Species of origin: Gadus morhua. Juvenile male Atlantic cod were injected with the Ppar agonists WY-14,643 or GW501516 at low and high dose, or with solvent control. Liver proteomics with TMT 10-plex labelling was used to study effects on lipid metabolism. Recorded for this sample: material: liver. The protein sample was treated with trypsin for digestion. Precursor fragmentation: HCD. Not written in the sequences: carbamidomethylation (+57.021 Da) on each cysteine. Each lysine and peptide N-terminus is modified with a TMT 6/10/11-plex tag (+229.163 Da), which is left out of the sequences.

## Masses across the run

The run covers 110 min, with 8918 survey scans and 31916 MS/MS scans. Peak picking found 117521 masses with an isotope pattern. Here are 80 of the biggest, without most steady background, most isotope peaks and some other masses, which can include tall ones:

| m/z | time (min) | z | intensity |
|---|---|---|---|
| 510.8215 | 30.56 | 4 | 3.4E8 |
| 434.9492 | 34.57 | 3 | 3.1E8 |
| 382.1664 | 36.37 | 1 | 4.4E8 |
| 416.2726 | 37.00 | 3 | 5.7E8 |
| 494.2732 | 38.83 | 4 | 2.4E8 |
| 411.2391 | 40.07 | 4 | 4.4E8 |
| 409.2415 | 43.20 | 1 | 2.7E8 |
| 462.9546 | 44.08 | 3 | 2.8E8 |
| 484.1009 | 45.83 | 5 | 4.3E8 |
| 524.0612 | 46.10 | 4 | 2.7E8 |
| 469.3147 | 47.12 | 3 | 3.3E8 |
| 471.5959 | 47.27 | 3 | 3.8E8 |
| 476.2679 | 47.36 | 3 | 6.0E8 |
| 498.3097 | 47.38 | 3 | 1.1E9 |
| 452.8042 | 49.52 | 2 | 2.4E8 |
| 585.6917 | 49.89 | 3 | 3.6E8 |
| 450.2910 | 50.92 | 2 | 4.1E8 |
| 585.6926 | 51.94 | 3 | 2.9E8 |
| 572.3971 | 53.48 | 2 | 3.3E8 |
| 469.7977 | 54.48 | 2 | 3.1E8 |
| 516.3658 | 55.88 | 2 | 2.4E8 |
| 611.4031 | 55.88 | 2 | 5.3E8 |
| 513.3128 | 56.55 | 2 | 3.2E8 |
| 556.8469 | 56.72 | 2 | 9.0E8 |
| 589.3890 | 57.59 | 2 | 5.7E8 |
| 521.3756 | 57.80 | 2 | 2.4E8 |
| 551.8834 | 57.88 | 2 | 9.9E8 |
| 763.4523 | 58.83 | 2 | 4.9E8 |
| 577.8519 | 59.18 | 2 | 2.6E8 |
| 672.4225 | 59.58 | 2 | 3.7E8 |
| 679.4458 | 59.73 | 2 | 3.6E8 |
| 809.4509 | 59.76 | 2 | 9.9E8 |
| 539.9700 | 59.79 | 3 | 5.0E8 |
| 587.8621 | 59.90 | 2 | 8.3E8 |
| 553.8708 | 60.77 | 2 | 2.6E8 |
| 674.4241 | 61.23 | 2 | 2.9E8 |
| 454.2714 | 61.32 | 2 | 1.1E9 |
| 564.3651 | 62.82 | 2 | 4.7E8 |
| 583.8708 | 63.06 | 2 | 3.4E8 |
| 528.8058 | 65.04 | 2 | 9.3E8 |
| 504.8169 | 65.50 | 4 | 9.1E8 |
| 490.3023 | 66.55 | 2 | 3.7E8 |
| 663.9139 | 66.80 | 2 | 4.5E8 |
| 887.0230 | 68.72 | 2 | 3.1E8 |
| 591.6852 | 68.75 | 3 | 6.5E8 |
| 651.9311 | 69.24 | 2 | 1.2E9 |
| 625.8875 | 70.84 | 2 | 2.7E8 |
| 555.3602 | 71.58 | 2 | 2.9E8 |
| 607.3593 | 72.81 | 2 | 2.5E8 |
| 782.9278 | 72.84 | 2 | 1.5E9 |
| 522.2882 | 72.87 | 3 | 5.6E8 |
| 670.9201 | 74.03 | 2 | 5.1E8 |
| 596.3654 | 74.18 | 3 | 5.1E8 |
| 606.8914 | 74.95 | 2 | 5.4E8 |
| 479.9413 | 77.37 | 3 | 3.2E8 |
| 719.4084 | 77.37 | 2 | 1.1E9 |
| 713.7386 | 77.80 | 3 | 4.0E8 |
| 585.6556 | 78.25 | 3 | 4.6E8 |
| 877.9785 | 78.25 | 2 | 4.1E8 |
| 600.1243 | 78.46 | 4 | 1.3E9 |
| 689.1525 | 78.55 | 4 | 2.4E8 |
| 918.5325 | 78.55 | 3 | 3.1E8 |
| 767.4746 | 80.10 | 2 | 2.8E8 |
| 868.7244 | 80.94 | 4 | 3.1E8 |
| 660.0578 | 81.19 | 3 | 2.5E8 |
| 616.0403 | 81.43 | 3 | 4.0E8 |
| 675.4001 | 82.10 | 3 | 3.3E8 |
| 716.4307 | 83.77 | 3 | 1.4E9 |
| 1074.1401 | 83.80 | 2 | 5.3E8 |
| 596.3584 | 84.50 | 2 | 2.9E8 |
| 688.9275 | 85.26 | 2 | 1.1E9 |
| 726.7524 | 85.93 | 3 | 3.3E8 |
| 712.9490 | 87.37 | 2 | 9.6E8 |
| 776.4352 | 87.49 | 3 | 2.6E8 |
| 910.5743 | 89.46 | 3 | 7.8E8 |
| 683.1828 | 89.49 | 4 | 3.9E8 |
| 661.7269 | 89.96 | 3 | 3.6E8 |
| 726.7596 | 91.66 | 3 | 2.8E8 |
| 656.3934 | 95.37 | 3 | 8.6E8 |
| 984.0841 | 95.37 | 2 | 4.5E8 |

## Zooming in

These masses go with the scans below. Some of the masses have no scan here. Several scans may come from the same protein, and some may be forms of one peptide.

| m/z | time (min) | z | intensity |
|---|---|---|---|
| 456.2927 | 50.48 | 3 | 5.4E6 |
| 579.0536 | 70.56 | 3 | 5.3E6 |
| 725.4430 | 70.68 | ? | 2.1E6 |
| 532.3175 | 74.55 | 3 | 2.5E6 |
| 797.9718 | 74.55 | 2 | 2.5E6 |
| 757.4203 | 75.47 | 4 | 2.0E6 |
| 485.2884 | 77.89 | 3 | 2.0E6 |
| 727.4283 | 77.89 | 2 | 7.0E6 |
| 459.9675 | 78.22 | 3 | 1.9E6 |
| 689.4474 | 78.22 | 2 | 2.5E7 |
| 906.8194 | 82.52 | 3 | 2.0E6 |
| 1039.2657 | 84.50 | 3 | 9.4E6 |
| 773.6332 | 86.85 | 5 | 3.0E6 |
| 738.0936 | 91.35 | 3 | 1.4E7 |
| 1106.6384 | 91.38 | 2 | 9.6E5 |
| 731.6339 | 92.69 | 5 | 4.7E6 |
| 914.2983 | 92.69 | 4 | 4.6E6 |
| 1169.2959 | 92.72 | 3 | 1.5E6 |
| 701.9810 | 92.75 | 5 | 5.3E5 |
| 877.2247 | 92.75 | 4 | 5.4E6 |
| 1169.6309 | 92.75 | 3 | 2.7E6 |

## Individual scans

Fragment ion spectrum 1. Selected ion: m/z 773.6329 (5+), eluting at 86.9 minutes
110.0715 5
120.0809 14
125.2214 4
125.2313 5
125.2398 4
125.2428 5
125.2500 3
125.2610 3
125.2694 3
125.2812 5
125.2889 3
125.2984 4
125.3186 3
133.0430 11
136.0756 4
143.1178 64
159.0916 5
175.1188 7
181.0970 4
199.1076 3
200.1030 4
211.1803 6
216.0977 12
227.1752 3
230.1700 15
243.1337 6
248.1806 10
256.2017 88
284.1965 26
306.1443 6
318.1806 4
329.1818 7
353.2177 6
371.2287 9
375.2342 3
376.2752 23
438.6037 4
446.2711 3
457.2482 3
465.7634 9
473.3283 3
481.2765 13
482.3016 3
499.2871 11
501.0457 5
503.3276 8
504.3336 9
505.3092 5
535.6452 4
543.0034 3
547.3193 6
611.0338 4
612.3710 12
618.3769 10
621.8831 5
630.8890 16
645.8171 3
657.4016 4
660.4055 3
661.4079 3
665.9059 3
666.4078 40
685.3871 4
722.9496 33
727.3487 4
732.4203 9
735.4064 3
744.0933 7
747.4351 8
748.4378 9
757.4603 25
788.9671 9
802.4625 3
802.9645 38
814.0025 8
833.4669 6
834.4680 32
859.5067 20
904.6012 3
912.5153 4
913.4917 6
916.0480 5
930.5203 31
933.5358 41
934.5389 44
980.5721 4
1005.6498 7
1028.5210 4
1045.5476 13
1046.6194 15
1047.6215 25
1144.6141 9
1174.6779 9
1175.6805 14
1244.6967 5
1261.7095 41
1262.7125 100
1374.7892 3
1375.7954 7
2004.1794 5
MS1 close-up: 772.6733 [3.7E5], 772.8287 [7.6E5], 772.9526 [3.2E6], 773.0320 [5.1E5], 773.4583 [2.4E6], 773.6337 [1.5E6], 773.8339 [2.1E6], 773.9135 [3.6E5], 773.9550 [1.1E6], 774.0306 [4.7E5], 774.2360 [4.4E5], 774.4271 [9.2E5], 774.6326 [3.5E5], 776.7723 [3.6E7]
Sequences that fit:
1) KGFITPGTALCLLEAQAATGFIVDPTNNQK picked at isotope +1 - very high
Annotated peaks: y1 +K at 376.2752 | y2 +Q at 504.3336 | y3 +N at 618.3769 | y4 +N at 732.4203 | y5 +T at 833.4669 | y6 +P at 930.5203 | y6++ at 465.7634 | y7 +D at 1045.5476 | y8 +V at 1144.6141 | b4 at 904.6012 | b5 +T at 1005.6498 | b5++ at 503.3276 | b8++ +PGT at 630.8890 | b9++ +A at 666.4078 | b10++ +L at 722.9496 | b11++ +C at 802.9645 | b12++ +L at 859.5067 | b13++ +L at 916.0480 | b14++ +E at 980.5721 | y6-H2O at 912.5153 | y6-NH3 at 913.4917 | y6-NH3++ at 457.2482 | y7-NH3 at 1028.5210 | b8-H2O++ at 621.8831 | b9-H2O++ at 657.4016 | internal TGF at 306.1443 | internal GFI at 318.1806 | immonium F at 120.0809 | immonium C(cam) at 133.0430 | whole tag at 230.1700 | y5 iso1 at 834.4680

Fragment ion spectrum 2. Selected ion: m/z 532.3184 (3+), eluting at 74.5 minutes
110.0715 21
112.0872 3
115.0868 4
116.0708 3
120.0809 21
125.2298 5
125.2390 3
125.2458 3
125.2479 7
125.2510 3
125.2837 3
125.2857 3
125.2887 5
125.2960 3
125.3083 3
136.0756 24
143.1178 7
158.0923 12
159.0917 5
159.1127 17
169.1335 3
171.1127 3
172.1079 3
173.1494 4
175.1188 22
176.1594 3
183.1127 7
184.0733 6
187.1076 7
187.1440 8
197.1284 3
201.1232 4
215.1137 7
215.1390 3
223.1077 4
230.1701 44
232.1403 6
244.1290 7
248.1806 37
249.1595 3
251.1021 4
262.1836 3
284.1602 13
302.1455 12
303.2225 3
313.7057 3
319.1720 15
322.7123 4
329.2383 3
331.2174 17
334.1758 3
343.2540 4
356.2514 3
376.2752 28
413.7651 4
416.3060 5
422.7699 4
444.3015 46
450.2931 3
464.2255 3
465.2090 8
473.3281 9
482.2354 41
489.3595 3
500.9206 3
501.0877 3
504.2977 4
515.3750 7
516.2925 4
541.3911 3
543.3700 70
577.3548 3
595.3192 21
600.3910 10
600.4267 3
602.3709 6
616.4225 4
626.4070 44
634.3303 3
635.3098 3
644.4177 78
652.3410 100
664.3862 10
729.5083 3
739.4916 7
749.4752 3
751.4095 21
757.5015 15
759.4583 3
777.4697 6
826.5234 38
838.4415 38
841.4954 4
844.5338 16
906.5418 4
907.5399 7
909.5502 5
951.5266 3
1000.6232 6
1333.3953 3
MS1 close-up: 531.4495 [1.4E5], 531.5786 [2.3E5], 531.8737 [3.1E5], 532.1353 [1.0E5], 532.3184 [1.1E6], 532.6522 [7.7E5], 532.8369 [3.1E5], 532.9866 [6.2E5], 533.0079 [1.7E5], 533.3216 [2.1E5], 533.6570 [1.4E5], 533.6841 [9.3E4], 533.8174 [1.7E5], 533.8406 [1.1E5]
Sequences that fit:
1) TLVTISVGLYSGR - very high
Annotated peaks: y1 +R at 175.1188 | y2 +G at 232.1403 | y3 +S at 319.1720 | y4 +Y at 482.2354 | y5 +L at 595.3192 | y6 +G at 652.3410 | y7 +V at 751.4095 | y8 +S at 838.4415 | y9 +I at 951.5266 | b1 +T at 331.2174 | b2 +L at 444.3015 | b3 +V at 543.3700 | b4 +T at 644.4177 | b5 +I at 757.5015 | b6 +S at 844.5338 | b8 +VG at 1000.6232 | y1-NH3 at 158.0923 | y2-NH3 at 215.1137 | y3-NH3 at 302.1455 | y4-H2O at 464.2255 | y4-NH3 at 465.2090 | y6-H2O at 634.3303 | y6-NH3 at 635.3098 | b4-H2O at 626.4070 | b5-H2O at 739.4916 | b6-H2O at 826.5234 | a1 at 303.2225 | a2 at 416.3060 | a3 at 515.3750 | a4 at 616.4225 | a5 at 729.5083 | internal GL-CO at 143.1178 | internal SV-CO at 159.1127 | internal GL at 171.1127 | internal VT-H2O at 183.1127 | internal SV at 187.1076 | internal TI-CO at 187.1440 | internal TI-H2O at 197.1284 | internal VT at 201.1232 | internal TI at 215.1390 | internal YS-CO at 223.1077 | internal SVG at 244.1290 | internal YS at 251.1021 | internal GLY at 334.1758 | immonium R-NH3 at 112.0872 | immonium Y at 136.0756 | whole tag at 230.1701

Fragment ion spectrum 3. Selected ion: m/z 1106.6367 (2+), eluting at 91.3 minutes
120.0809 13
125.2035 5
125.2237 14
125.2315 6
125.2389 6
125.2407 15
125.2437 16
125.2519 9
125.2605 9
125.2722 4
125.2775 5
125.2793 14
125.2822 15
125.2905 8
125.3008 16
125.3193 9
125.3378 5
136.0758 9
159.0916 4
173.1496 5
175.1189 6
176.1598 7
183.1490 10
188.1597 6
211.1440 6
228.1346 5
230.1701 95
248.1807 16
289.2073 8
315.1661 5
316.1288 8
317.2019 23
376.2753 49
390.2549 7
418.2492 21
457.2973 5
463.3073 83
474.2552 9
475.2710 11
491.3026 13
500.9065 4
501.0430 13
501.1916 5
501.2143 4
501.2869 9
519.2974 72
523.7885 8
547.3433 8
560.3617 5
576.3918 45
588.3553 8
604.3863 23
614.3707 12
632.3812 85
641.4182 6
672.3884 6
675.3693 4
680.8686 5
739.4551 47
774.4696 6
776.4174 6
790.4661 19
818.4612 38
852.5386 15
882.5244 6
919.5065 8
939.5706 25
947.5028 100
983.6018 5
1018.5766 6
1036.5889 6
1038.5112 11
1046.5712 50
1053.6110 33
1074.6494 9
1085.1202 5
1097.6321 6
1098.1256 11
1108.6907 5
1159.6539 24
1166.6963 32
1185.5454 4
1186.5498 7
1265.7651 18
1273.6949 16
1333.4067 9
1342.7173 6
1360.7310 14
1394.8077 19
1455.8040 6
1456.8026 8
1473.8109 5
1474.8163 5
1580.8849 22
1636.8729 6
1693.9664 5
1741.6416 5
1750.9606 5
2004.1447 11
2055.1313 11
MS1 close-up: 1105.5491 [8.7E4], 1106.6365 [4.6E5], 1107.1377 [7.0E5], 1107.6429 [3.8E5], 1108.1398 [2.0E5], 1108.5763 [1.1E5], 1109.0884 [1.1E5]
Sequences that fit:
1) STTLWEVLNSLYISK - very high
Annotated peaks: y1 +K at 376.2753 | y2 +S at 463.3073 | y3 +I at 576.3918 | y4 +Y at 739.4551 | y5 +L at 852.5386 | y6 +S at 939.5706 | y7 +N at 1053.6110 | y8 +L at 1166.6963 | y9 +V at 1265.7651 | y10 +E at 1394.8077 | y11 +W at 1580.8849 | y12 +L at 1693.9664 | b1 +S at 317.2019 | b2 +T at 418.2492 | b3 +T at 519.2974 | b4 +L at 632.3812 | b5 +W at 818.4612 | b6 +E at 947.5028 | b7 +V at 1046.5712 | b8 +L at 1159.6539 | b9 +N at 1273.6949 | b10 +S at 1360.7310 | b11 +L at 1473.8109 | b12 +Y at 1636.8729 | y7-NH3 at 1036.5889 | b3-H2O at 501.2869 | b4-H2O at 614.3707 | b10-H2O at 1342.7173 | b11-H2O at 1455.8040 | a1 at 289.2073 | a2 at 390.2549 | a3 at 491.3026 | a4 at 604.3863 | a5 at 790.4661 | a6 at 919.5065 | a7 at 1018.5766 | precursor-H2O++ at 1097.6321 | precursor-NH3++ at 1098.1256 | internal LN at 228.1346 | internal LNS at 315.1661 | internal WE at 316.1288 | immonium Y at 136.0758 | immonium W at 159.0916 | whole tag at 230.1701 | b11-H2O iso1 at 1456.8026 | b11 iso1 at 1474.8163

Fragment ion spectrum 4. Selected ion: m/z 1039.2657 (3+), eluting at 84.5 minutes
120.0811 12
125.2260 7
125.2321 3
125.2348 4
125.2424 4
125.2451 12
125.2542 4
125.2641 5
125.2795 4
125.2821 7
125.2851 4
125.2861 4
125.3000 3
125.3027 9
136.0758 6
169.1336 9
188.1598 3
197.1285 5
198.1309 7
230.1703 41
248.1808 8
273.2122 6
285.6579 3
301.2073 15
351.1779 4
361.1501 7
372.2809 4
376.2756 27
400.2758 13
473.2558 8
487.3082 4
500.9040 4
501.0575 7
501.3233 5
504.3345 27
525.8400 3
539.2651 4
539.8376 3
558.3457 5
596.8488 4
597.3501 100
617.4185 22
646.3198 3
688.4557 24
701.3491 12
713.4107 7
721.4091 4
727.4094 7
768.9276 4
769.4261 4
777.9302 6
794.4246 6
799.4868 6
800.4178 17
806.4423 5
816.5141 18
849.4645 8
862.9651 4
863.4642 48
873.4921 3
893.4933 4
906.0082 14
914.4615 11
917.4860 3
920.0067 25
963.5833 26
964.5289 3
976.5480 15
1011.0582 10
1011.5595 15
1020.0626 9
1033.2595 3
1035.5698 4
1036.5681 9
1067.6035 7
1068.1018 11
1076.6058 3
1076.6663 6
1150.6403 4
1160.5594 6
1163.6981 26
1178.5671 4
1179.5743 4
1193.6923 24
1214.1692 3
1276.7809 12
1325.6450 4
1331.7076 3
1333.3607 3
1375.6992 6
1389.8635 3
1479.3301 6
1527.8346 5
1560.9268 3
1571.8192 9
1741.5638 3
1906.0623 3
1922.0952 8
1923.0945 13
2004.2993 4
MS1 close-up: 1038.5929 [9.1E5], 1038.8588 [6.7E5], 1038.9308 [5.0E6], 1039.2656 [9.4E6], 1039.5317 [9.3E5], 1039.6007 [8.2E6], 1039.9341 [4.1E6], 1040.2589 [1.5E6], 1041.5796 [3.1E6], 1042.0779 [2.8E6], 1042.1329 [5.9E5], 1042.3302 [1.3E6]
Sequences that fit:
1) AVTGYKDPYTGNIISLFQALQK picked at isotope +1 - very high
Annotated peaks: y1 +K at 376.2756 | y2 +Q at 504.3345 | y3 +L at 617.4185 | y4 +A at 688.4557 | y5 +Q at 816.5141 | y6 +F at 963.5833 | y7 +L at 1076.6663 | y8 +S at 1163.6981 | y9 +I at 1276.7809 | y10 +I at 1389.8635 | y12 +GN at 1560.9268 | y15 +PYT at 1922.0952 | b1 +A at 301.2073 | b2 +V at 400.2758 | b3 +T at 501.3233 | b4 +G at 558.3457 | b5 +Y at 721.4091 | b6++ +K at 539.8376 | b7 +D at 1193.6923 | b7++ at 597.3501 | b9++ +PY at 727.4094 | b10++ +T at 777.9302 | b11++ +G at 806.4423 | b12++ +N at 863.4642 | b13++ +I at 920.0067 | b14++ +I at 976.5480 | b15++ +S at 1020.0626 | b16++ +L at 1076.6058 | b18++ +FQ at 1214.1692 | y2-NH3 at 487.3082 | y5-NH3 at 799.4868 | b10-H2O++ at 768.9276 | b10-NH3++ at 769.4261 | b15-H2O++ at 1011.0582 | b15-NH3++ at 1011.5595 | b16-H2O++ at 1067.6035 | b16-NH3++ at 1068.1018 | a1 at 273.2122 | a2 at 372.2809 | precursor-NH3+++ at 1033.2595 | internal PYTGNI at 646.3198 | immonium F at 120.0811 | immonium Y at 136.0758 | whole tag at 230.1703 | y15 iso1 at 1923.0945

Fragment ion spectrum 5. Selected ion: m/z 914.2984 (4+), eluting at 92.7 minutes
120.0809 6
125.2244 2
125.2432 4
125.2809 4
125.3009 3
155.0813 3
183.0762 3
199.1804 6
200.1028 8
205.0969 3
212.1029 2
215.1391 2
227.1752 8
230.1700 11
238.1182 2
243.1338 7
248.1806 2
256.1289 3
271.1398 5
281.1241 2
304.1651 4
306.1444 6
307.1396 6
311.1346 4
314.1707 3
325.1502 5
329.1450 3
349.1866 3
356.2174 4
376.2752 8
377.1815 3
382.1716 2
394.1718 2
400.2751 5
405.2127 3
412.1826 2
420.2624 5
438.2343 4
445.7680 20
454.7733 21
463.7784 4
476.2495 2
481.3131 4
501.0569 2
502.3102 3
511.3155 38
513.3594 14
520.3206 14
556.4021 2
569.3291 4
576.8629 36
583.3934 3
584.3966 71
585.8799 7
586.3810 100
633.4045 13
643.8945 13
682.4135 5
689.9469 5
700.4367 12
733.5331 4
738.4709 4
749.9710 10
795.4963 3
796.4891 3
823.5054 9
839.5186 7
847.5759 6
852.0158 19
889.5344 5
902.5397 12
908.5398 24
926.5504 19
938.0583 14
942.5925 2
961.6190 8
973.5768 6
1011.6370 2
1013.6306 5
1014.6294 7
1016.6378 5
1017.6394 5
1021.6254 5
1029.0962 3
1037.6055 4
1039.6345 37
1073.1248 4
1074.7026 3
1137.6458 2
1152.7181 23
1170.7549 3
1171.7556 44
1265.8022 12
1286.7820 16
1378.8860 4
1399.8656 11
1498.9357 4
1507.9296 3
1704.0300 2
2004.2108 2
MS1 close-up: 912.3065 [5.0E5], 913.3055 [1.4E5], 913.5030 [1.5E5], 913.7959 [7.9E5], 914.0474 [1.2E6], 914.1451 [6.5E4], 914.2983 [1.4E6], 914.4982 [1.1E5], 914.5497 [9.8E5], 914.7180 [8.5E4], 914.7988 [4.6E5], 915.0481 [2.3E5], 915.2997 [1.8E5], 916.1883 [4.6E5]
Sequences that fit:
1) GLLAPGTSLILLEAQAATGFVIDPLNNKK picked at isotope +2 - very high
Annotated peaks: y1 +K at 376.2752 | y2 +K at 733.5331 | y3 +N at 847.5759 | y4 +N at 961.6190 | y4++ at 481.3131 | y5 +L at 1074.7026 | y6 +P at 1171.7556 | y6++ at 586.3810 | y7 +D at 1286.7820 | y7++ at 643.8945 | y8 +I at 1399.8656 | y8++ at 700.4367 | y9 +V at 1498.9357 | y9++ at 749.9710 | y10++ +F at 823.5054 | y11++ +G at 852.0158 | y12++ +T at 902.5397 | y13++ +A at 938.0583 | y14++ +A at 973.5768 | y15++ +Q at 1037.6055 | y16++ +A at 1073.1248 | y17++ +E at 1137.6458 | b2 +GL at 400.2751 | b3 +L at 513.3594 | b4 +A at 584.3966 | b6 +PG at 738.4709 | b7 +T at 839.5186 | b8 +S at 926.5504 | b9 +L at 1039.6345 | b10 +I at 1152.7181 | b11 +L at 1265.8022 | b12 +L at 1378.8860 | b13 +E at 1507.9296 | y15-NH3++ at 1029.0962 | b8-H2O at 908.5398 | b9-H2O at 1021.6254 | a4 at 556.4021 | a9 at 1011.6370 | internal PG at 155.0813 | internal LL-CO at 199.1804 | internal AQ at 200.1028 | internal GF at 205.0969 | internal LE-CO at 215.1391 | internal LL at 227.1752 | internal PGT-H2O at 238.1182 | internal LE at 243.1338 | internal PGT at 256.1289 | internal AQA at 271.1398 | internal GFV at 304.1651 | internal TGF at 306.1444 | internal EAQ-H2O at 311.1346 | internal LEA at 314.1707 | internal EAQ at 329.1450 | internal LLE at 356.2174 | internal ATGF at 377.1815 | internal TGFV at 405.2127 | internal PGTSLI at 569.3291 | internal PLNNK at 796.4891 | immonium F at 120.0809 | whole tag at 230.1700

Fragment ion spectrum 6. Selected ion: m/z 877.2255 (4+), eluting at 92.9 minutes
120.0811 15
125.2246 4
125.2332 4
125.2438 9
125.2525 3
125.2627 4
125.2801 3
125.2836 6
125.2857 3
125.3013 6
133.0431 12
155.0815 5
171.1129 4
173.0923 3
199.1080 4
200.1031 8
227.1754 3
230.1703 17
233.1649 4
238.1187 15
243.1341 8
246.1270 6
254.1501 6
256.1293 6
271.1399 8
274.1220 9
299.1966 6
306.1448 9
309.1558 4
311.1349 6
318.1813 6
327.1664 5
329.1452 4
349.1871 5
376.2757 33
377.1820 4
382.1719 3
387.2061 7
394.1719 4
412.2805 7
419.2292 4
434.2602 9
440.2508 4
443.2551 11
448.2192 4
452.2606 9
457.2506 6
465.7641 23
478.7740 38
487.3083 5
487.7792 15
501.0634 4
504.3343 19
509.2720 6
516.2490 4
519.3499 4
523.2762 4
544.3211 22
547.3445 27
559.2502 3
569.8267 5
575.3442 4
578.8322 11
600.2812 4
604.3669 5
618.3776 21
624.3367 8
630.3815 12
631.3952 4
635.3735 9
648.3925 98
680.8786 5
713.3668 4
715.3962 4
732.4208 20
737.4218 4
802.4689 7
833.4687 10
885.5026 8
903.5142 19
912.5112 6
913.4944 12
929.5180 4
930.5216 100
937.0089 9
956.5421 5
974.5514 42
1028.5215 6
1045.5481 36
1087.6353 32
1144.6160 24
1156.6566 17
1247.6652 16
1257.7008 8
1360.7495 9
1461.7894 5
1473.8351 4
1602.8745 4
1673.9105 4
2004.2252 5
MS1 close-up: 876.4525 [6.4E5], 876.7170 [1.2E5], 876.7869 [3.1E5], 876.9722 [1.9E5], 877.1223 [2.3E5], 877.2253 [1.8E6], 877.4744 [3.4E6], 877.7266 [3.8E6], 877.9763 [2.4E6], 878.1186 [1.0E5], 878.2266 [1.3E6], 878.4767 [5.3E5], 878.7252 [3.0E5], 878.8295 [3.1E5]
Sequences that fit:
1) GFITPGTALCLLEAQAATGFIVDPTNNQK - very high
Annotated peaks: y1 +K at 376.2757 | y2 +Q at 504.3343 | y3 +N at 618.3776 | y4 +N at 732.4208 | y5 +T at 833.4687 | y6 +P at 930.5216 | y6++ at 465.7641 | y7 +D at 1045.5481 | y7++ at 523.2762 | y8 +V at 1144.6160 | y9 +I at 1257.7008 | y11 +GF at 1461.7894 | b2 +GF at 434.2602 | b3 +I at 547.3445 | b4 +T at 648.3925 | b6 +PG at 802.4689 | b7 +T at 903.5142 | b8 +A at 974.5514 | b9 +L at 1087.6353 | b10 +C at 1247.6652 | b11 +L at 1360.7495 | b12 +L at 1473.8351 | b13 +E at 1602.8745 | b14 +A at 1673.9105 | y2-NH3 at 487.3083 | y4-NH3 at 715.3962 | y6-H2O at 912.5112 | y6-NH3 at 913.4944 | y6-NH3++ at 457.2506 | y7-NH3 at 1028.5215 | b4-H2O at 630.3815 | b7-H2O at 885.5026 | b8-H2O at 956.5421 | a3 at 519.3499 | internal PG at 155.0815 | internal TP-CO at 171.1129 | internal TA at 173.0923 | internal TP at 199.1080 | internal AQ at 200.1031 | internal LL at 227.1754 | internal TPG-H2O at 238.1187 | internal LE at 243.1341 | internal LC-CO at 246.1270 | internal TPG at 256.1293 | internal AQA at 271.1399 | internal LC at 274.1220 | internal TGF at 306.1448 | internal EAQ-H2O at 311.1349 | internal GFI at 318.1813 | internal PGTA at 327.1664 | internal EAQ at 329.1452 | internal ATGF at 377.1820 | internal LCL at 387.2061 | internal TGFI at 419.2292 | internal PGTAL at 440.2508 | internal CLLE at 516.2490 | internal PGTALC at 600.2812 | immonium F at 120.0811 | immonium C(cam) at 133.0431 | whole tag at 230.1703

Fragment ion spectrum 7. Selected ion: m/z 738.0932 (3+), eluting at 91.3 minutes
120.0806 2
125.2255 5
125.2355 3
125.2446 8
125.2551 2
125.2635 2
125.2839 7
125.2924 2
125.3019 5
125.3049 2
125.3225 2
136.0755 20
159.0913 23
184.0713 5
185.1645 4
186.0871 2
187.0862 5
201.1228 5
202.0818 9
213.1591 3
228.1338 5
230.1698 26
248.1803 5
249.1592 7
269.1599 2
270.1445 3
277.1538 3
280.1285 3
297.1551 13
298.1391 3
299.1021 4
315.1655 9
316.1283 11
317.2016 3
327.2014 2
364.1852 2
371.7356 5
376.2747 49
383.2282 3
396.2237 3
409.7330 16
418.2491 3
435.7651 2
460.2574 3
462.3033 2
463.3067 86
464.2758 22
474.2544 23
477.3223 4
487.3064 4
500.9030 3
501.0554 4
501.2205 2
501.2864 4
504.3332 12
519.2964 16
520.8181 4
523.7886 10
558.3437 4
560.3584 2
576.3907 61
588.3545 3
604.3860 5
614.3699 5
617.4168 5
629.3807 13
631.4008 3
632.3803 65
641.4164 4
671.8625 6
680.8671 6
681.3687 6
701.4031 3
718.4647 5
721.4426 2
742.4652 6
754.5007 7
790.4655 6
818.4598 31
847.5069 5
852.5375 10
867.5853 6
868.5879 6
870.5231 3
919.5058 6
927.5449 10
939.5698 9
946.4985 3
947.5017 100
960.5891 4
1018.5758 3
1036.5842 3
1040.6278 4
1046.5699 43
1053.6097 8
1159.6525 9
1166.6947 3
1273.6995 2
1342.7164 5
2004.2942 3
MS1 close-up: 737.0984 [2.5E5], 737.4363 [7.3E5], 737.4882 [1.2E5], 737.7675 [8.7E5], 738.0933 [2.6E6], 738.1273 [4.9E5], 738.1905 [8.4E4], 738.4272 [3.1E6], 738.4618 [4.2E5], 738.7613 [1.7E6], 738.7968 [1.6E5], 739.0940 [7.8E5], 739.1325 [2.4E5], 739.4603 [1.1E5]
Same neutral mass as scan 3, at another charge and at about the same time. The peaks in common include that scan's b9, y1, y2, y3, y5, y6, y7 and y8.
Sequences that fit:
1) STTLWEVLNSLYISK - very high
Annotated peaks: y1 +K at 376.2747 | y2 +S at 463.3067 | y3 +I at 576.3907 | y5 +LY at 852.5375 | y6 +S at 939.5698 | y7 +N at 1053.6097 | y8 +L at 1166.6947 | b1 +S at 317.2016 | b2 +T at 418.2491 | b3 +T at 519.2964 | b4 +L at 632.3803 | b5 +W at 818.4598 | b6 +E at 947.5017 | b7 +V at 1046.5699 | b8 +L at 1159.6525 | b9 +N at 1273.6995 | y4-H2O at 721.4426 | y7-NH3 at 1036.5842 | b3-H2O at 501.2864 | b4-H2O at 614.3699 | b10-H2O at 1342.7164 | a4 at 604.3860 | a5 at 790.4655 | a6 at 919.5058 | a7 at 1018.5758 | internal NS-H2O at 184.0713 | internal VL-CO at 185.1645 | internal SL at 201.1228 | internal NS at 202.0818 | internal VL at 213.1591 | internal LN at 228.1338 | internal LY-CO at 249.1592 | internal LY at 277.1538 | internal LNS-H2O at 297.1551 | internal LNS at 315.1655 | internal WE at 316.1283 | internal VLN at 327.2014 | internal SLY at 364.1852 | immonium Y at 136.0755 | immonium W at 159.0913 | whole tag at 230.1698

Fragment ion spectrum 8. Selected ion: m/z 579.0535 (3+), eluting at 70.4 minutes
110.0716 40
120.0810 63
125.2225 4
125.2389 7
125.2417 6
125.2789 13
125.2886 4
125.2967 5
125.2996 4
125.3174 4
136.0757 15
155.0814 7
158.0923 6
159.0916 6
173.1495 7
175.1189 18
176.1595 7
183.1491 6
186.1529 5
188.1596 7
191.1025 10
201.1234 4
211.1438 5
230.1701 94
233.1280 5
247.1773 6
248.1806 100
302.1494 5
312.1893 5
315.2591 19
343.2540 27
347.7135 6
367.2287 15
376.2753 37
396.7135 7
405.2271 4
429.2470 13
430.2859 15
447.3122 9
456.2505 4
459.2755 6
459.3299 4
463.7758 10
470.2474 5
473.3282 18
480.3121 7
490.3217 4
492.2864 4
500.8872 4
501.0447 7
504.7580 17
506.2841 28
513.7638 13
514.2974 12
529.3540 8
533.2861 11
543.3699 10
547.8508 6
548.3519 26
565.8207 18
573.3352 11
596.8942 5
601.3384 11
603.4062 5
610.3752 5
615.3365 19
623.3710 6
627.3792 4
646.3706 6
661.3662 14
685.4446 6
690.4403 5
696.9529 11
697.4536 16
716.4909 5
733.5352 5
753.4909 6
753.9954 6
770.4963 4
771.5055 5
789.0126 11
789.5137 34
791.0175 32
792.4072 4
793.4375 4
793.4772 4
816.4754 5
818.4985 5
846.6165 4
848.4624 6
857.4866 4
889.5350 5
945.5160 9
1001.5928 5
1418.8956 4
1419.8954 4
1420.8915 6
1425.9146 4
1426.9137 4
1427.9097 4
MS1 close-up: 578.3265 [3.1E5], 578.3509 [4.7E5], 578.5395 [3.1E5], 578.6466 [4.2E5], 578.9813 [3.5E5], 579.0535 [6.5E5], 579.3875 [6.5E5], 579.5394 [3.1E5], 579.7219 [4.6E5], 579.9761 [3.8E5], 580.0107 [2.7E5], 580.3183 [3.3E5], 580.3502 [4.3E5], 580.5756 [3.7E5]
Sequences that fit:
1) ISLFQALKK - very high
Annotated peaks: y1 +K at 376.2753 | y2 +K at 733.5352 | y3 +L at 846.6165 | y4++ +A at 459.3299 | y6++ +FQ at 596.8942 | y8++ +SL at 696.9529 | b1 +I at 343.2540 | b2 +S at 430.2859 | b3 +L at 543.3699 | b4 +F at 690.4403 | b5 +Q at 818.4985 | b6 +A at 889.5350 | a1 at 315.2591 | immonium F at 120.0810 | whole tag at 230.1701 | y8++ iso1 at 697.4536

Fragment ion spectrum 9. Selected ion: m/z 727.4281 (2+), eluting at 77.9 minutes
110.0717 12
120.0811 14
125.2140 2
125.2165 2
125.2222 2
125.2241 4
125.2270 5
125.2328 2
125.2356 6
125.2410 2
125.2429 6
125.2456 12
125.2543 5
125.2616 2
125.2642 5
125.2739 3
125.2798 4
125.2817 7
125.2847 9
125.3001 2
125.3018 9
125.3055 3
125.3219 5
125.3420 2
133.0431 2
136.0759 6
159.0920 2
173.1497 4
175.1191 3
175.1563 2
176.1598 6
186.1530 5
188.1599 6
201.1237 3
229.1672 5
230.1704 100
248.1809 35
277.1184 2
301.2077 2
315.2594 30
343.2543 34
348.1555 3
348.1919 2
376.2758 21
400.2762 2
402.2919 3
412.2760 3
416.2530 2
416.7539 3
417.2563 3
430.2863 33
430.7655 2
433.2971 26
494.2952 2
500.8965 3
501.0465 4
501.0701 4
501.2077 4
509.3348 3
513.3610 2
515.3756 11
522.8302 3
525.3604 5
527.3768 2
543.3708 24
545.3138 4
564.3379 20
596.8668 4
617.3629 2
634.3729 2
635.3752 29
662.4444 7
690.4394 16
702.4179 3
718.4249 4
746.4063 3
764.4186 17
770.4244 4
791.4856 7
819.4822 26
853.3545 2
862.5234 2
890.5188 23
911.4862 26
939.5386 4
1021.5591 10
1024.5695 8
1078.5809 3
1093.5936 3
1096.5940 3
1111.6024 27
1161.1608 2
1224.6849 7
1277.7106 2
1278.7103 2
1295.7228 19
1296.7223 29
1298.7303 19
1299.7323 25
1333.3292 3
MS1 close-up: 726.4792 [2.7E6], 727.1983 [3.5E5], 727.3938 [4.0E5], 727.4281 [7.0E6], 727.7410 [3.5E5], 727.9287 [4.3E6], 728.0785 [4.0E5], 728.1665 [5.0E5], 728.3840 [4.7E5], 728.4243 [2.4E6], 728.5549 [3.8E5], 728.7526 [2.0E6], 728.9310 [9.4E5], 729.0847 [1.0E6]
Sequences that fit:
1) ISLFEAMGK - very high
Annotated peaks: y1 +K at 376.2758 | y2 +G at 433.2971 | y3 +M at 564.3379 | y4 +A at 635.3752 | y5 +E at 764.4186 | y6 +F at 911.4862 | y7 +L at 1024.5695 | y8 +S at 1111.6024 | b1 +I at 343.2543 | b2 +S at 430.2863 | b3 +L at 543.3708 | b4 +F at 690.4394 | b5 +E at 819.4822 | b6 +A at 890.5188 | b7 +M at 1021.5591 | b8 +G at 1078.5809 | y4-H2O at 617.3629 | y5-H2O at 746.4063 | y8-H2O at 1093.5936 | b2-H2O at 412.2760 | b3-H2O at 525.3604 | a1 at 315.2594 | a2 at 402.2919 | a3 at 515.3756 | a4 at 662.4444 | a5 at 791.4856 | a6 at 862.5234 | precursor-H2O++ at 718.4249 | internal SL at 201.1237 | internal FE at 277.1184 | internal FEA at 348.1555 | internal SLF at 348.1919 | immonium F at 120.0811 | whole tag at 230.1704

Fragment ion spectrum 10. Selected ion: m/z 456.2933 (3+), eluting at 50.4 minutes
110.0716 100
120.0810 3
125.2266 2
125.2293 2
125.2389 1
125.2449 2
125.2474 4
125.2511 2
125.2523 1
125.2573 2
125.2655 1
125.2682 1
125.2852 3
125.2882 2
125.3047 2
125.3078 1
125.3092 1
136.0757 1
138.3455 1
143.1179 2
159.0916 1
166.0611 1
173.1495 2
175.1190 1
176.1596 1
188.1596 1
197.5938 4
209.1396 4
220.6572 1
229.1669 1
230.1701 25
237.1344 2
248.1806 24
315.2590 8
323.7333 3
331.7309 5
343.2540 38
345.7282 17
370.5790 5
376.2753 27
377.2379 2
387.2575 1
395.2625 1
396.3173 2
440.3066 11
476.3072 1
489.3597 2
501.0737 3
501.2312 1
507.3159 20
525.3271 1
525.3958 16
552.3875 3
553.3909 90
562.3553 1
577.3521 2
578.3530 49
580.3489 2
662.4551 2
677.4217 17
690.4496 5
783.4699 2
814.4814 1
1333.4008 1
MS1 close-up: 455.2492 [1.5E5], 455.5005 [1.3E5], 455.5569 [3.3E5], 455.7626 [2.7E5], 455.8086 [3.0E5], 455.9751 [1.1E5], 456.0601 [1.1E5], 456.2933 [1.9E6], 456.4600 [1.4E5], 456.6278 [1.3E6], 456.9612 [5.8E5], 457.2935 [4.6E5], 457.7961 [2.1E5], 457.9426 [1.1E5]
Sequences that fit:
1) IPLHVAMK - very high
Annotated peaks: y1 +K at 376.2753 | y2 +M at 507.3159 | y3 +A at 578.3530 | y4 +V at 677.4217 | y5 +H at 814.4814 | b1 +I at 343.2540 | b2 +P at 440.3066 | b3 +L at 553.3909 | b4 +H at 690.4496 | b4++ at 345.7282 | b5++ +V at 395.2625 | a1 at 315.2590 | a3 at 525.3958 | a4 at 662.4551 | internal HV-CO at 209.1396 | internal HV at 237.1344 | immonium H at 110.0716 | whole tag at 230.1701

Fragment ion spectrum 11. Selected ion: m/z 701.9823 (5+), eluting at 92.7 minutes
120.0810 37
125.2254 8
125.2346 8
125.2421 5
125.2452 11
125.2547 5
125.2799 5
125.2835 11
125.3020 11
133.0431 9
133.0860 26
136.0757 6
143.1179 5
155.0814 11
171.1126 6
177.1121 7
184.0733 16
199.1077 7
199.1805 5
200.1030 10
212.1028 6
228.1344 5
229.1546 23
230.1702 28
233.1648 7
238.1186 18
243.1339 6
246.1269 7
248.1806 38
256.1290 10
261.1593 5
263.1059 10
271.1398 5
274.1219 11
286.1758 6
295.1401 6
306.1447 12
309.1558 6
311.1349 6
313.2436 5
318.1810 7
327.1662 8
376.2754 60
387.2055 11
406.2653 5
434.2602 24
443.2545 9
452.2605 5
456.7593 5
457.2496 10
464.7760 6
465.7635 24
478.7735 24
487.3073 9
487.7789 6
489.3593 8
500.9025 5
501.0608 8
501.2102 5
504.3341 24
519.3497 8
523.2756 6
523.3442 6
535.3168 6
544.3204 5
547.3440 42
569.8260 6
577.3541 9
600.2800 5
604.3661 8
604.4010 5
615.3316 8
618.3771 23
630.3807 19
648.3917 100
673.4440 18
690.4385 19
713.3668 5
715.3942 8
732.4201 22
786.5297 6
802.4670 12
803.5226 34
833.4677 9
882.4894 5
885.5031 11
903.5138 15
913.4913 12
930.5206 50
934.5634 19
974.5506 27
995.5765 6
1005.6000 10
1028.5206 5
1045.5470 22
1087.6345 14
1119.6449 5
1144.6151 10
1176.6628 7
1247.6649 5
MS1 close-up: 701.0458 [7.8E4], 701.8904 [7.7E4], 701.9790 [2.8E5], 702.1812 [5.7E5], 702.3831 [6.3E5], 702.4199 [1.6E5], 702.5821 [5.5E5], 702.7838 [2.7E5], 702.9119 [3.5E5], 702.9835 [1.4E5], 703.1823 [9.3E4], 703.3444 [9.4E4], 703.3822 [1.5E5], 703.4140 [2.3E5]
Same neutral mass as scan 6, in a different charge state and at about the same time. Shared peaks include that scan's y3, y4, y5, y6, y6++, y7, y7++ and y8.
Sequences that fit:
1) GFITPGTALCLLEAQAATGFIVDPTNNQK - very high
Annotated peaks: y1 +K at 376.2754 | y2 +Q at 504.3341 | y3 +N at 618.3771 | y4 +N at 732.4201 | y5 +T at 833.4677 | y6 +P at 930.5206 | y6++ at 465.7635 | y7 +D at 1045.5470 | y7++ at 523.2756 | y8 +V at 1144.6151 | y27^5 at 615.3316 | b2 +GF at 434.2602 | b3 +I at 547.3440 | b4 +T at 648.3917 | b6 +PG at 802.4670 | b7 +T at 903.5138 | b8 +A at 974.5506 | b9 +L at 1087.6345 | b10 +C at 1247.6649 | y2-NH3 at 487.3073 | y4-NH3 at 715.3942 | y6-NH3 at 913.4913 | y6-H2O++ at 456.7593 | y6-NH3++ at 457.2496 | y7-NH3 at 1028.5206 | b4-H2O at 630.3807 | b7-H2O at 885.5031 | a2 at 406.2653 | a3 at 519.3497 | internal PG at 155.0814 | internal TP-CO at 171.1126 | internal TP at 199.1077 | internal AQ at 200.1030 | internal FI-CO at 233.1648 | internal TPG-H2O at 238.1186 | internal LE at 243.1339 | internal LC-CO at 246.1269 | internal TPG at 256.1290 | internal FI at 261.1593 | internal AQA at 271.1398 | internal LC at 274.1219 | internal TAL at 286.1758 | internal TGF at 306.1447 | internal GFI at 318.1810 | internal PGTA at 327.1662 | internal LCL at 387.2055 | internal PGTALC at 600.2800 | immonium F at 120.0810 | immonium C(cam) at 133.0431 | whole tag at 230.1702

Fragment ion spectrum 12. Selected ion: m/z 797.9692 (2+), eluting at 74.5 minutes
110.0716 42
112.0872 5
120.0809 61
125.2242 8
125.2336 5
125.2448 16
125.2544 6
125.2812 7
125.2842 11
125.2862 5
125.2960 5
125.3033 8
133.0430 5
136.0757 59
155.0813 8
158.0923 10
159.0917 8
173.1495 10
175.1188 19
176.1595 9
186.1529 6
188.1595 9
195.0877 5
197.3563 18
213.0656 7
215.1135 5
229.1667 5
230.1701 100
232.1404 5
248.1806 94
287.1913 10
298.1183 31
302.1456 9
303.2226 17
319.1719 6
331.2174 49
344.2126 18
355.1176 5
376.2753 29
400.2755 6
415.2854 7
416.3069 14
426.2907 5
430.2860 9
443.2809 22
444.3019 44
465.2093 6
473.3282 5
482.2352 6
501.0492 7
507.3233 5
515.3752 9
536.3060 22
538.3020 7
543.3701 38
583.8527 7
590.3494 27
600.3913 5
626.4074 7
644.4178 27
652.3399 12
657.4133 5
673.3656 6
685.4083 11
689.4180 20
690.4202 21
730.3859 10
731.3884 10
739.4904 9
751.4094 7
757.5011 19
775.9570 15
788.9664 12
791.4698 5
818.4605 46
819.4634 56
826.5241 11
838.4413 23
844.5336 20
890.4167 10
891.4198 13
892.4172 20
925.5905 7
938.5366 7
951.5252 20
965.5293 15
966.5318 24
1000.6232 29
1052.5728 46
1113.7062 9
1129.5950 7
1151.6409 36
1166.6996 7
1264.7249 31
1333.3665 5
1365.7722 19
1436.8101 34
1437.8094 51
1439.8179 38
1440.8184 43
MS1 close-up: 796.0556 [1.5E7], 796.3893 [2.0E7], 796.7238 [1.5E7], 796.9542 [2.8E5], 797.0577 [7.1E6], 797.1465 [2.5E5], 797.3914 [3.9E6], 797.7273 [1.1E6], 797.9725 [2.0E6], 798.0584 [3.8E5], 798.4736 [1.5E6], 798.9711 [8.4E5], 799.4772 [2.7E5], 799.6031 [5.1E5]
Same neutral mass as scan 2, at another charge and at about the same time. Shared peaks include scan 2's y1, y2, y3, y4, y6, y7, y8 and y9.
Sequences that fit:
1) TLVTISVGLYSGR - very high
Annotated peaks: y1 +R at 175.1188 | y2 +G at 232.1404 | y3 +S at 319.1719 | y4 +Y at 482.2352 | y6 +GL at 652.3399 | y7 +V at 751.4094 | y8 +S at 838.4413 | y9 +I at 951.5252 | y10 +T at 1052.5728 | y11 +V at 1151.6409 | y12 +L at 1264.7249 | b1 +T at 331.2174 | b2 +L at 444.3019 | b3 +V at 543.3701 | b4 +T at 644.4178 | b5 +I at 757.5011 | b6 +S at 844.5336 | b8 +VG at 1000.6232 | b9 +L at 1113.7062 | y1-NH3 at 158.0923 | y2-NH3 at 215.1135 | y3-NH3 at 302.1456 | y4-NH3 at 465.2093 | b2-H2O at 426.2907 | b4-H2O at 626.4074 | b5-H2O at 739.4904 | b6-H2O at 826.5241 | b7-H2O at 925.5905 | a1 at 303.2226 | a2 at 416.3069 | a3 at 515.3752 | precursor-H2O++ at 788.9664 | immonium R-NH3 at 112.0872 | immonium Y at 136.0757 | whole tag at 230.1701

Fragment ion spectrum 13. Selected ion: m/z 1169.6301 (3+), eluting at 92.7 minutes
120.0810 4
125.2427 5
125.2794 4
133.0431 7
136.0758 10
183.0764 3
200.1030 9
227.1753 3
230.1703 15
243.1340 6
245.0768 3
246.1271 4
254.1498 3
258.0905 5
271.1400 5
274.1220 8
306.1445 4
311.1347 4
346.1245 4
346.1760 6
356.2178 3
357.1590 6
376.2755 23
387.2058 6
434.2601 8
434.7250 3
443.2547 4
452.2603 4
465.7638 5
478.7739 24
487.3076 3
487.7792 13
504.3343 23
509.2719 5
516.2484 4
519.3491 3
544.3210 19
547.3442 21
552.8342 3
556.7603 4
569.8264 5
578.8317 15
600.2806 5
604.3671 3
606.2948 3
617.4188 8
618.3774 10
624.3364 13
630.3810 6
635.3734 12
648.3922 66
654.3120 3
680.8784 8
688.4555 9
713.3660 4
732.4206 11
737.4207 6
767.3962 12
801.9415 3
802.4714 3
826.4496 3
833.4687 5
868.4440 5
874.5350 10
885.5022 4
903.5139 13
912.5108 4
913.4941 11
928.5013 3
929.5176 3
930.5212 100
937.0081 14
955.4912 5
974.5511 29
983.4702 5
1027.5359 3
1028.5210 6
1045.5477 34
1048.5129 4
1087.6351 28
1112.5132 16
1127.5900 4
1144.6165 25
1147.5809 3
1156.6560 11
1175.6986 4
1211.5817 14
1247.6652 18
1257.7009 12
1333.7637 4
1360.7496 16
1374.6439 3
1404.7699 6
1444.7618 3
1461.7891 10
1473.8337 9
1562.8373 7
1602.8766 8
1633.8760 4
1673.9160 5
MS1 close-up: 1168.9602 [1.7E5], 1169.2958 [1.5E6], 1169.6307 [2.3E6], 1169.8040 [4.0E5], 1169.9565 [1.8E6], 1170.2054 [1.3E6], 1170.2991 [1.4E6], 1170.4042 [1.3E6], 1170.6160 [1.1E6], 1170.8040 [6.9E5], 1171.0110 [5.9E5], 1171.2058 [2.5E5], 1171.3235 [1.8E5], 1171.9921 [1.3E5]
Sequences that fit:
1) GFITPGTALCLLEAQAATGFIVDPTNNQK picked at isotope +1 - very high
Annotated peaks: y1 +K at 376.2755 | y2 +Q at 504.3343 | y3 +N at 618.3774 | y4 +N at 732.4206 | y5 +T at 833.4687 | y6 +P at 930.5212 | y6++ at 465.7638 | y7 +D at 1045.5477 | y8 +V at 1144.6165 | y9 +I at 1257.7009 | y10 +F at 1404.7699 | y11 +G at 1461.7891 | y12 +T at 1562.8373 | y13 +A at 1633.8760 | b2 +GF at 434.2601 | b3 +I at 547.3442 | b4 +T at 648.3922 | b6 +PG at 802.4714 | b7 +T at 903.5139 | b8 +A at 974.5511 | b9 +L at 1087.6351 | b10 +C at 1247.6652 | b11 +L at 1360.7496 | b12 +L at 1473.8337 | b13 +E at 1602.8766 | b14 +A at 1673.9160 | y2-NH3 at 487.3076 | y6-H2O at 912.5108 | y6-NH3 at 913.4941 | y7-H2O at 1027.5359 | y7-NH3 at 1028.5210 | y8-NH3 at 1127.5900 | y11-NH3 at 1444.7618 | b4-H2O at 630.3810 | b7-H2O at 885.5022 | a3 at 519.3491 | internal AQ at 200.1030 | internal LL at 227.1753 | internal LE at 243.1340 | internal LC-CO at 246.1271 | internal AQA at 271.1400 | internal LC at 274.1220 | internal TGF at 306.1445 | internal LLE at 356.2178 | internal LCL at 387.2058 | internal CLLE at 516.2484 | internal PGTALC at 600.2806 | immonium F at 120.0810 | immonium C(cam) at 133.0431 | whole tag at 230.1703

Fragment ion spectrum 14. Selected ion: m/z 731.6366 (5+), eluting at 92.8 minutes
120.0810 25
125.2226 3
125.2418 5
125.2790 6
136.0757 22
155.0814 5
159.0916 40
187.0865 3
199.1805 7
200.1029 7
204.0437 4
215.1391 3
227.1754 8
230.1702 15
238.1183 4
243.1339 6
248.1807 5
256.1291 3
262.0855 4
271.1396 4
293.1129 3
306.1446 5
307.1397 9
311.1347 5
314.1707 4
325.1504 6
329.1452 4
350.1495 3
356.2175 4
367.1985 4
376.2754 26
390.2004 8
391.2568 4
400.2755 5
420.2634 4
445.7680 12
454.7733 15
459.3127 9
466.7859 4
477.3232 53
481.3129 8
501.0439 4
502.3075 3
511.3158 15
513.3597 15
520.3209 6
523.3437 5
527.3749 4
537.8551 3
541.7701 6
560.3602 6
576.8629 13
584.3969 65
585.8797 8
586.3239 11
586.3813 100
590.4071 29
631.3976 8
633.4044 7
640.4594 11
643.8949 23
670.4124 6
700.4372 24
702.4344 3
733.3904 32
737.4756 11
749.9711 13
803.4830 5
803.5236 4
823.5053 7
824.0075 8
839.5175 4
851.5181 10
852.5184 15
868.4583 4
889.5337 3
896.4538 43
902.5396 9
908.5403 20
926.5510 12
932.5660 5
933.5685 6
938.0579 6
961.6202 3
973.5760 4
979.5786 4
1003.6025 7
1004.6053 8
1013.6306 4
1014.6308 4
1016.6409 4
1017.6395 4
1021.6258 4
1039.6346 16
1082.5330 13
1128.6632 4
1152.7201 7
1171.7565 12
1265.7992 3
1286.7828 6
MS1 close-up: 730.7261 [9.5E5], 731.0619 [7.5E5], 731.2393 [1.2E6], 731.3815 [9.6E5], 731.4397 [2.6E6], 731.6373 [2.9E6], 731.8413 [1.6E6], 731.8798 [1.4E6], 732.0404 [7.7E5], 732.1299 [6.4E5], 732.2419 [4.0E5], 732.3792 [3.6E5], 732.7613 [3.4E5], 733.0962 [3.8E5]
Sequences that fit:
1) GLLAPGTSLILLEAQAATGFVIDPLNNKK picked at isotope +2 - moderate
2) GLLAPGTSLILLEAQ[Deamidated]AATGFVIDPLNNKK picked at isotope +1 - very low
The extra dalton could be deamidation or an isotope peak.
Annotated peaks, assuming the first: y1 +K at 376.2754 | y4 +NNK at 961.6202 | y4++ at 481.3129 | y5++ +L at 537.8551 | y6 +P at 1171.7565 | y6++ at 586.3813 | y6+++ at 391.2568 | y7 +D at 1286.7828 | y7++ at 643.8949 | y8++ +I at 700.4372 | y9++ +V at 749.9711 | y10++ +F at 823.5053 | y12++ +TG at 902.5396 | y13++ +A at 938.0579 | y14++ +A at 973.5760 | b2 +GL at 400.2755 | b3 +L at 513.3597 | b4 +A at 584.3969 | b7 +PGT at 839.5175 | b8 +S at 926.5510 | b9 +L at 1039.6346 | b10 +I at 1152.7201 | b11 +L at 1265.7992 | b8-H2O at 908.5403 | b9-H2O at 1021.6258 | internal PG at 155.0814 | internal LL-CO at 199.1805 | internal AQ at 200.1029 | internal LE-CO at 215.1391 | internal LL at 227.1754 | internal PGT-H2O at 238.1183 | internal LE at 243.1339 | internal PGT at 256.1291 | internal AQA at 271.1396 | internal TGF at 306.1446 | internal EAQ-H2O at 311.1347 | internal LEA at 314.1707 | internal EAQ at 329.1452 | internal LLE at 356.2175 | immonium F at 120.0810 | whole tag at 230.1702 | y10++ iso1 at 824.0075

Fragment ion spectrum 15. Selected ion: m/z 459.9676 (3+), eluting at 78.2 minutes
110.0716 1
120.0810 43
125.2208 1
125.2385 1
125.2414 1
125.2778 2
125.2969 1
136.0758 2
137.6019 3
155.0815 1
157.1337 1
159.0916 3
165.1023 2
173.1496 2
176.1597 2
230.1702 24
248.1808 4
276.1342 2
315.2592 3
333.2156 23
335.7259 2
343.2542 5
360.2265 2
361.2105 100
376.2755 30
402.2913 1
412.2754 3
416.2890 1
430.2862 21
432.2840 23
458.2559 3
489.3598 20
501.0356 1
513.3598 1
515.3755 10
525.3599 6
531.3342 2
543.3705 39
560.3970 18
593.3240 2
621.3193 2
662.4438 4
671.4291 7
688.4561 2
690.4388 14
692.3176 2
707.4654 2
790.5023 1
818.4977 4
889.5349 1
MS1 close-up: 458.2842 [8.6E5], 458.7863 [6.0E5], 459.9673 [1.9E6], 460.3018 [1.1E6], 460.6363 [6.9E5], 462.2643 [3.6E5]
Compared with scan 8, the neutral mass is about 357.26 Da lighter. Recurring here: scan 8's b1, b2, b3, b4, b5, b6 and y1. Shifted by that mass: scan 8's y3 to 489.3598 (y2 here).
Sequences that fit:
1) ISLFQALK - very high
Annotated peaks: y1 +K at 376.2755 | y2 +L at 489.3598 | y3 +A at 560.3970 | y4 +Q at 688.4561 | b1 +I at 343.2542 | b2 +S at 430.2862 | b3 +L at 543.3705 | b4 +F at 690.4388 | b5 +Q at 818.4977 | b6 +A at 889.5349 | y4-NH3 at 671.4291 | b2-H2O at 412.2754 | b3-H2O at 525.3599 | a1 at 315.2592 | a2 at 402.2913 | a3 at 515.3755 | a4 at 662.4438 | a5 at 790.5023 | internal FQ at 276.1342 | immonium F at 120.0810 | whole tag at 230.1702

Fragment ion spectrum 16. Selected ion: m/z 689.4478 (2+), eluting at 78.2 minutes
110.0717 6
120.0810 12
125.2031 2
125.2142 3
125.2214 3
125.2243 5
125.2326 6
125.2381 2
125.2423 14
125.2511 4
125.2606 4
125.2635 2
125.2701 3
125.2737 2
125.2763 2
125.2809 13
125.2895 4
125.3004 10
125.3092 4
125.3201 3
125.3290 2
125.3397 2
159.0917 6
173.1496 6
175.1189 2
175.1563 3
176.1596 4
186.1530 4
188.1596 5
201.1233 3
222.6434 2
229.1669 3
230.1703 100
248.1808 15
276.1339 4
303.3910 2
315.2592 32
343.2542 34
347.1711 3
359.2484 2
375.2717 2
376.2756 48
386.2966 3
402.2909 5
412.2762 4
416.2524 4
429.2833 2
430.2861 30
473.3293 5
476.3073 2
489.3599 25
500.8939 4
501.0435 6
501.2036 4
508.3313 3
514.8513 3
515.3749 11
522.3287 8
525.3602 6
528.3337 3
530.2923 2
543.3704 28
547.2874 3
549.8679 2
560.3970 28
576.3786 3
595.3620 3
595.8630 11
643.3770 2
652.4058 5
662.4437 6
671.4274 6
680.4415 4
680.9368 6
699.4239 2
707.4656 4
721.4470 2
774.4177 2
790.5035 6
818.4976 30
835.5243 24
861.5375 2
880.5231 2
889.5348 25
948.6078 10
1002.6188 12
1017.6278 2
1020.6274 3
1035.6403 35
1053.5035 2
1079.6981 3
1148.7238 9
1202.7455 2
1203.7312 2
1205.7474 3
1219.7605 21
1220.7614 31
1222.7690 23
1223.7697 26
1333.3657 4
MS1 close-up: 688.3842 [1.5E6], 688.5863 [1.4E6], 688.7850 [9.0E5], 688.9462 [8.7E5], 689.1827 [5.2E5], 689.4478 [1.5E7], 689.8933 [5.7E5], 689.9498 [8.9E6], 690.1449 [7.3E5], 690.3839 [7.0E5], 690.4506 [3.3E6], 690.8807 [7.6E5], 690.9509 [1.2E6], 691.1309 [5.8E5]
The same neutral mass as scan 15, at another charge and at about the same time. The peaks in common include scan 15's b1, b2, b3, b5, b6, y1, y2 and y3.
Sequences that fit:
1) ISLFQALK - very high
Annotated peaks: y1 +K at 376.2756 | y2 +L at 489.3599 | y3 +A at 560.3970 | y5 +FQ at 835.5243 | y6 +L at 948.6078 | y7 +S at 1035.6403 | b1 +I at 343.2542 | b2 +S at 430.2861 | b3 +L at 543.3704 | b5 +FQ at 818.4976 | b6 +A at 889.5348 | b7 +L at 1002.6188 | y1-NH3 at 359.2484 | y4-NH3 at 671.4274 | y7-H2O at 1017.6278 | b2-H2O at 412.2762 | b3-H2O at 525.3602 | a1 at 315.2592 | a2 at 402.2909 | a3 at 515.3749 | a5 at 790.5035 | a6 at 861.5375 | precursor-H2O++ at 680.4415 | precursor-NH3++ at 680.9368 | internal SL at 201.1233 | internal FQ at 276.1339 | internal FQA at 347.1711 | immonium F at 120.0810 | whole tag at 230.1703

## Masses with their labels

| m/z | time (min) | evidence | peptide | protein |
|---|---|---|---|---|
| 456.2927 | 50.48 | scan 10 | IPLHVAMK | Epiplakin (A0A8C5CCK4) |
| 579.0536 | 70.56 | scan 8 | ISLFQALKK | Epiplakin (A0A8C5CCK4) |
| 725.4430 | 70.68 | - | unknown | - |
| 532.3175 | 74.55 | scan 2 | TLVTISVGLYSGR | Epiplakin (A0A8C5CCK4) |
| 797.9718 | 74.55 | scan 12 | TLVTISVGLYSGR | Epiplakin (A0A8C5CCK4) |
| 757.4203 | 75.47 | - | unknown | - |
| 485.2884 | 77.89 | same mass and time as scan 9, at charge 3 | ISLFEAMGK | Epiplakin (A0A8C5CCK4) |
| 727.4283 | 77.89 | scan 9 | ISLFEAMGK | Epiplakin (A0A8C5CCK4) |
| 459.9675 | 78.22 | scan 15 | ISLFQALK | Epiplakin (A0A8C5CCK4) |
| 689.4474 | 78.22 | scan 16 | ISLFQALK | Epiplakin (A0A8C5CCK4) |
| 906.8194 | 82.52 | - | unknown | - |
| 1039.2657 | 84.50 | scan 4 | AVTGYKDPYTGNIISLFQALQK picked at isotope +1 | Epiplakin (A0A8C5CCK4) |
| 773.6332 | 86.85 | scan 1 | KGFITPGTALCLLEAQAATGFIVDPTNNQK picked at isotope +1 | Epiplakin (A0A8C5CCK4) |
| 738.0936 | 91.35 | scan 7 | STTLWEVLNSLYISK | Epiplakin (A0A8C5CCK4) |
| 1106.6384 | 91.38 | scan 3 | STTLWEVLNSLYISK | Epiplakin (A0A8C5CCK4) |
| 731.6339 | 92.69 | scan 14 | GLLAPGTSLILLEAQAATGFVIDPLNNKK picked at isotope +2 (uncertain) | Epiplakin (A0A8C5CCK4) |
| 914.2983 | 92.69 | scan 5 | GLLAPGTSLILLEAQAATGFVIDPLNNKK picked at isotope +2 | Epiplakin (A0A8C5CCK4) |
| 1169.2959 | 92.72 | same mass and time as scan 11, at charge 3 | GFITPGTALCLLEAQAATGFIVDPTNNQK | Epiplakin (A0A8C5CCK4) |
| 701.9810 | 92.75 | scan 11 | GFITPGTALCLLEAQAATGFIVDPTNNQK | Epiplakin (A0A8C5CCK4) |
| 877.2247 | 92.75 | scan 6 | GFITPGTALCLLEAQAATGFIVDPTNNQK | Epiplakin (A0A8C5CCK4) |
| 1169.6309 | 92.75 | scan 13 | GFITPGTALCLLEAQAATGFIVDPTNNQK picked at isotope +1 | Epiplakin (A0A8C5CCK4) |

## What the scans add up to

- Scans 1, 2, 3, 4, 5, 6, 7, 8, 9, 10, 11, 12, 13, 14, 15 and 16: 10 peptides of Epiplakin (A0A8C5CCK4). These scans cover residues 934-963, 1002-1010, 1126-1138, 1333-1341, 1371-1378, 1465-1479, 1590-1618 and 1644-1665 of its 3266 residues.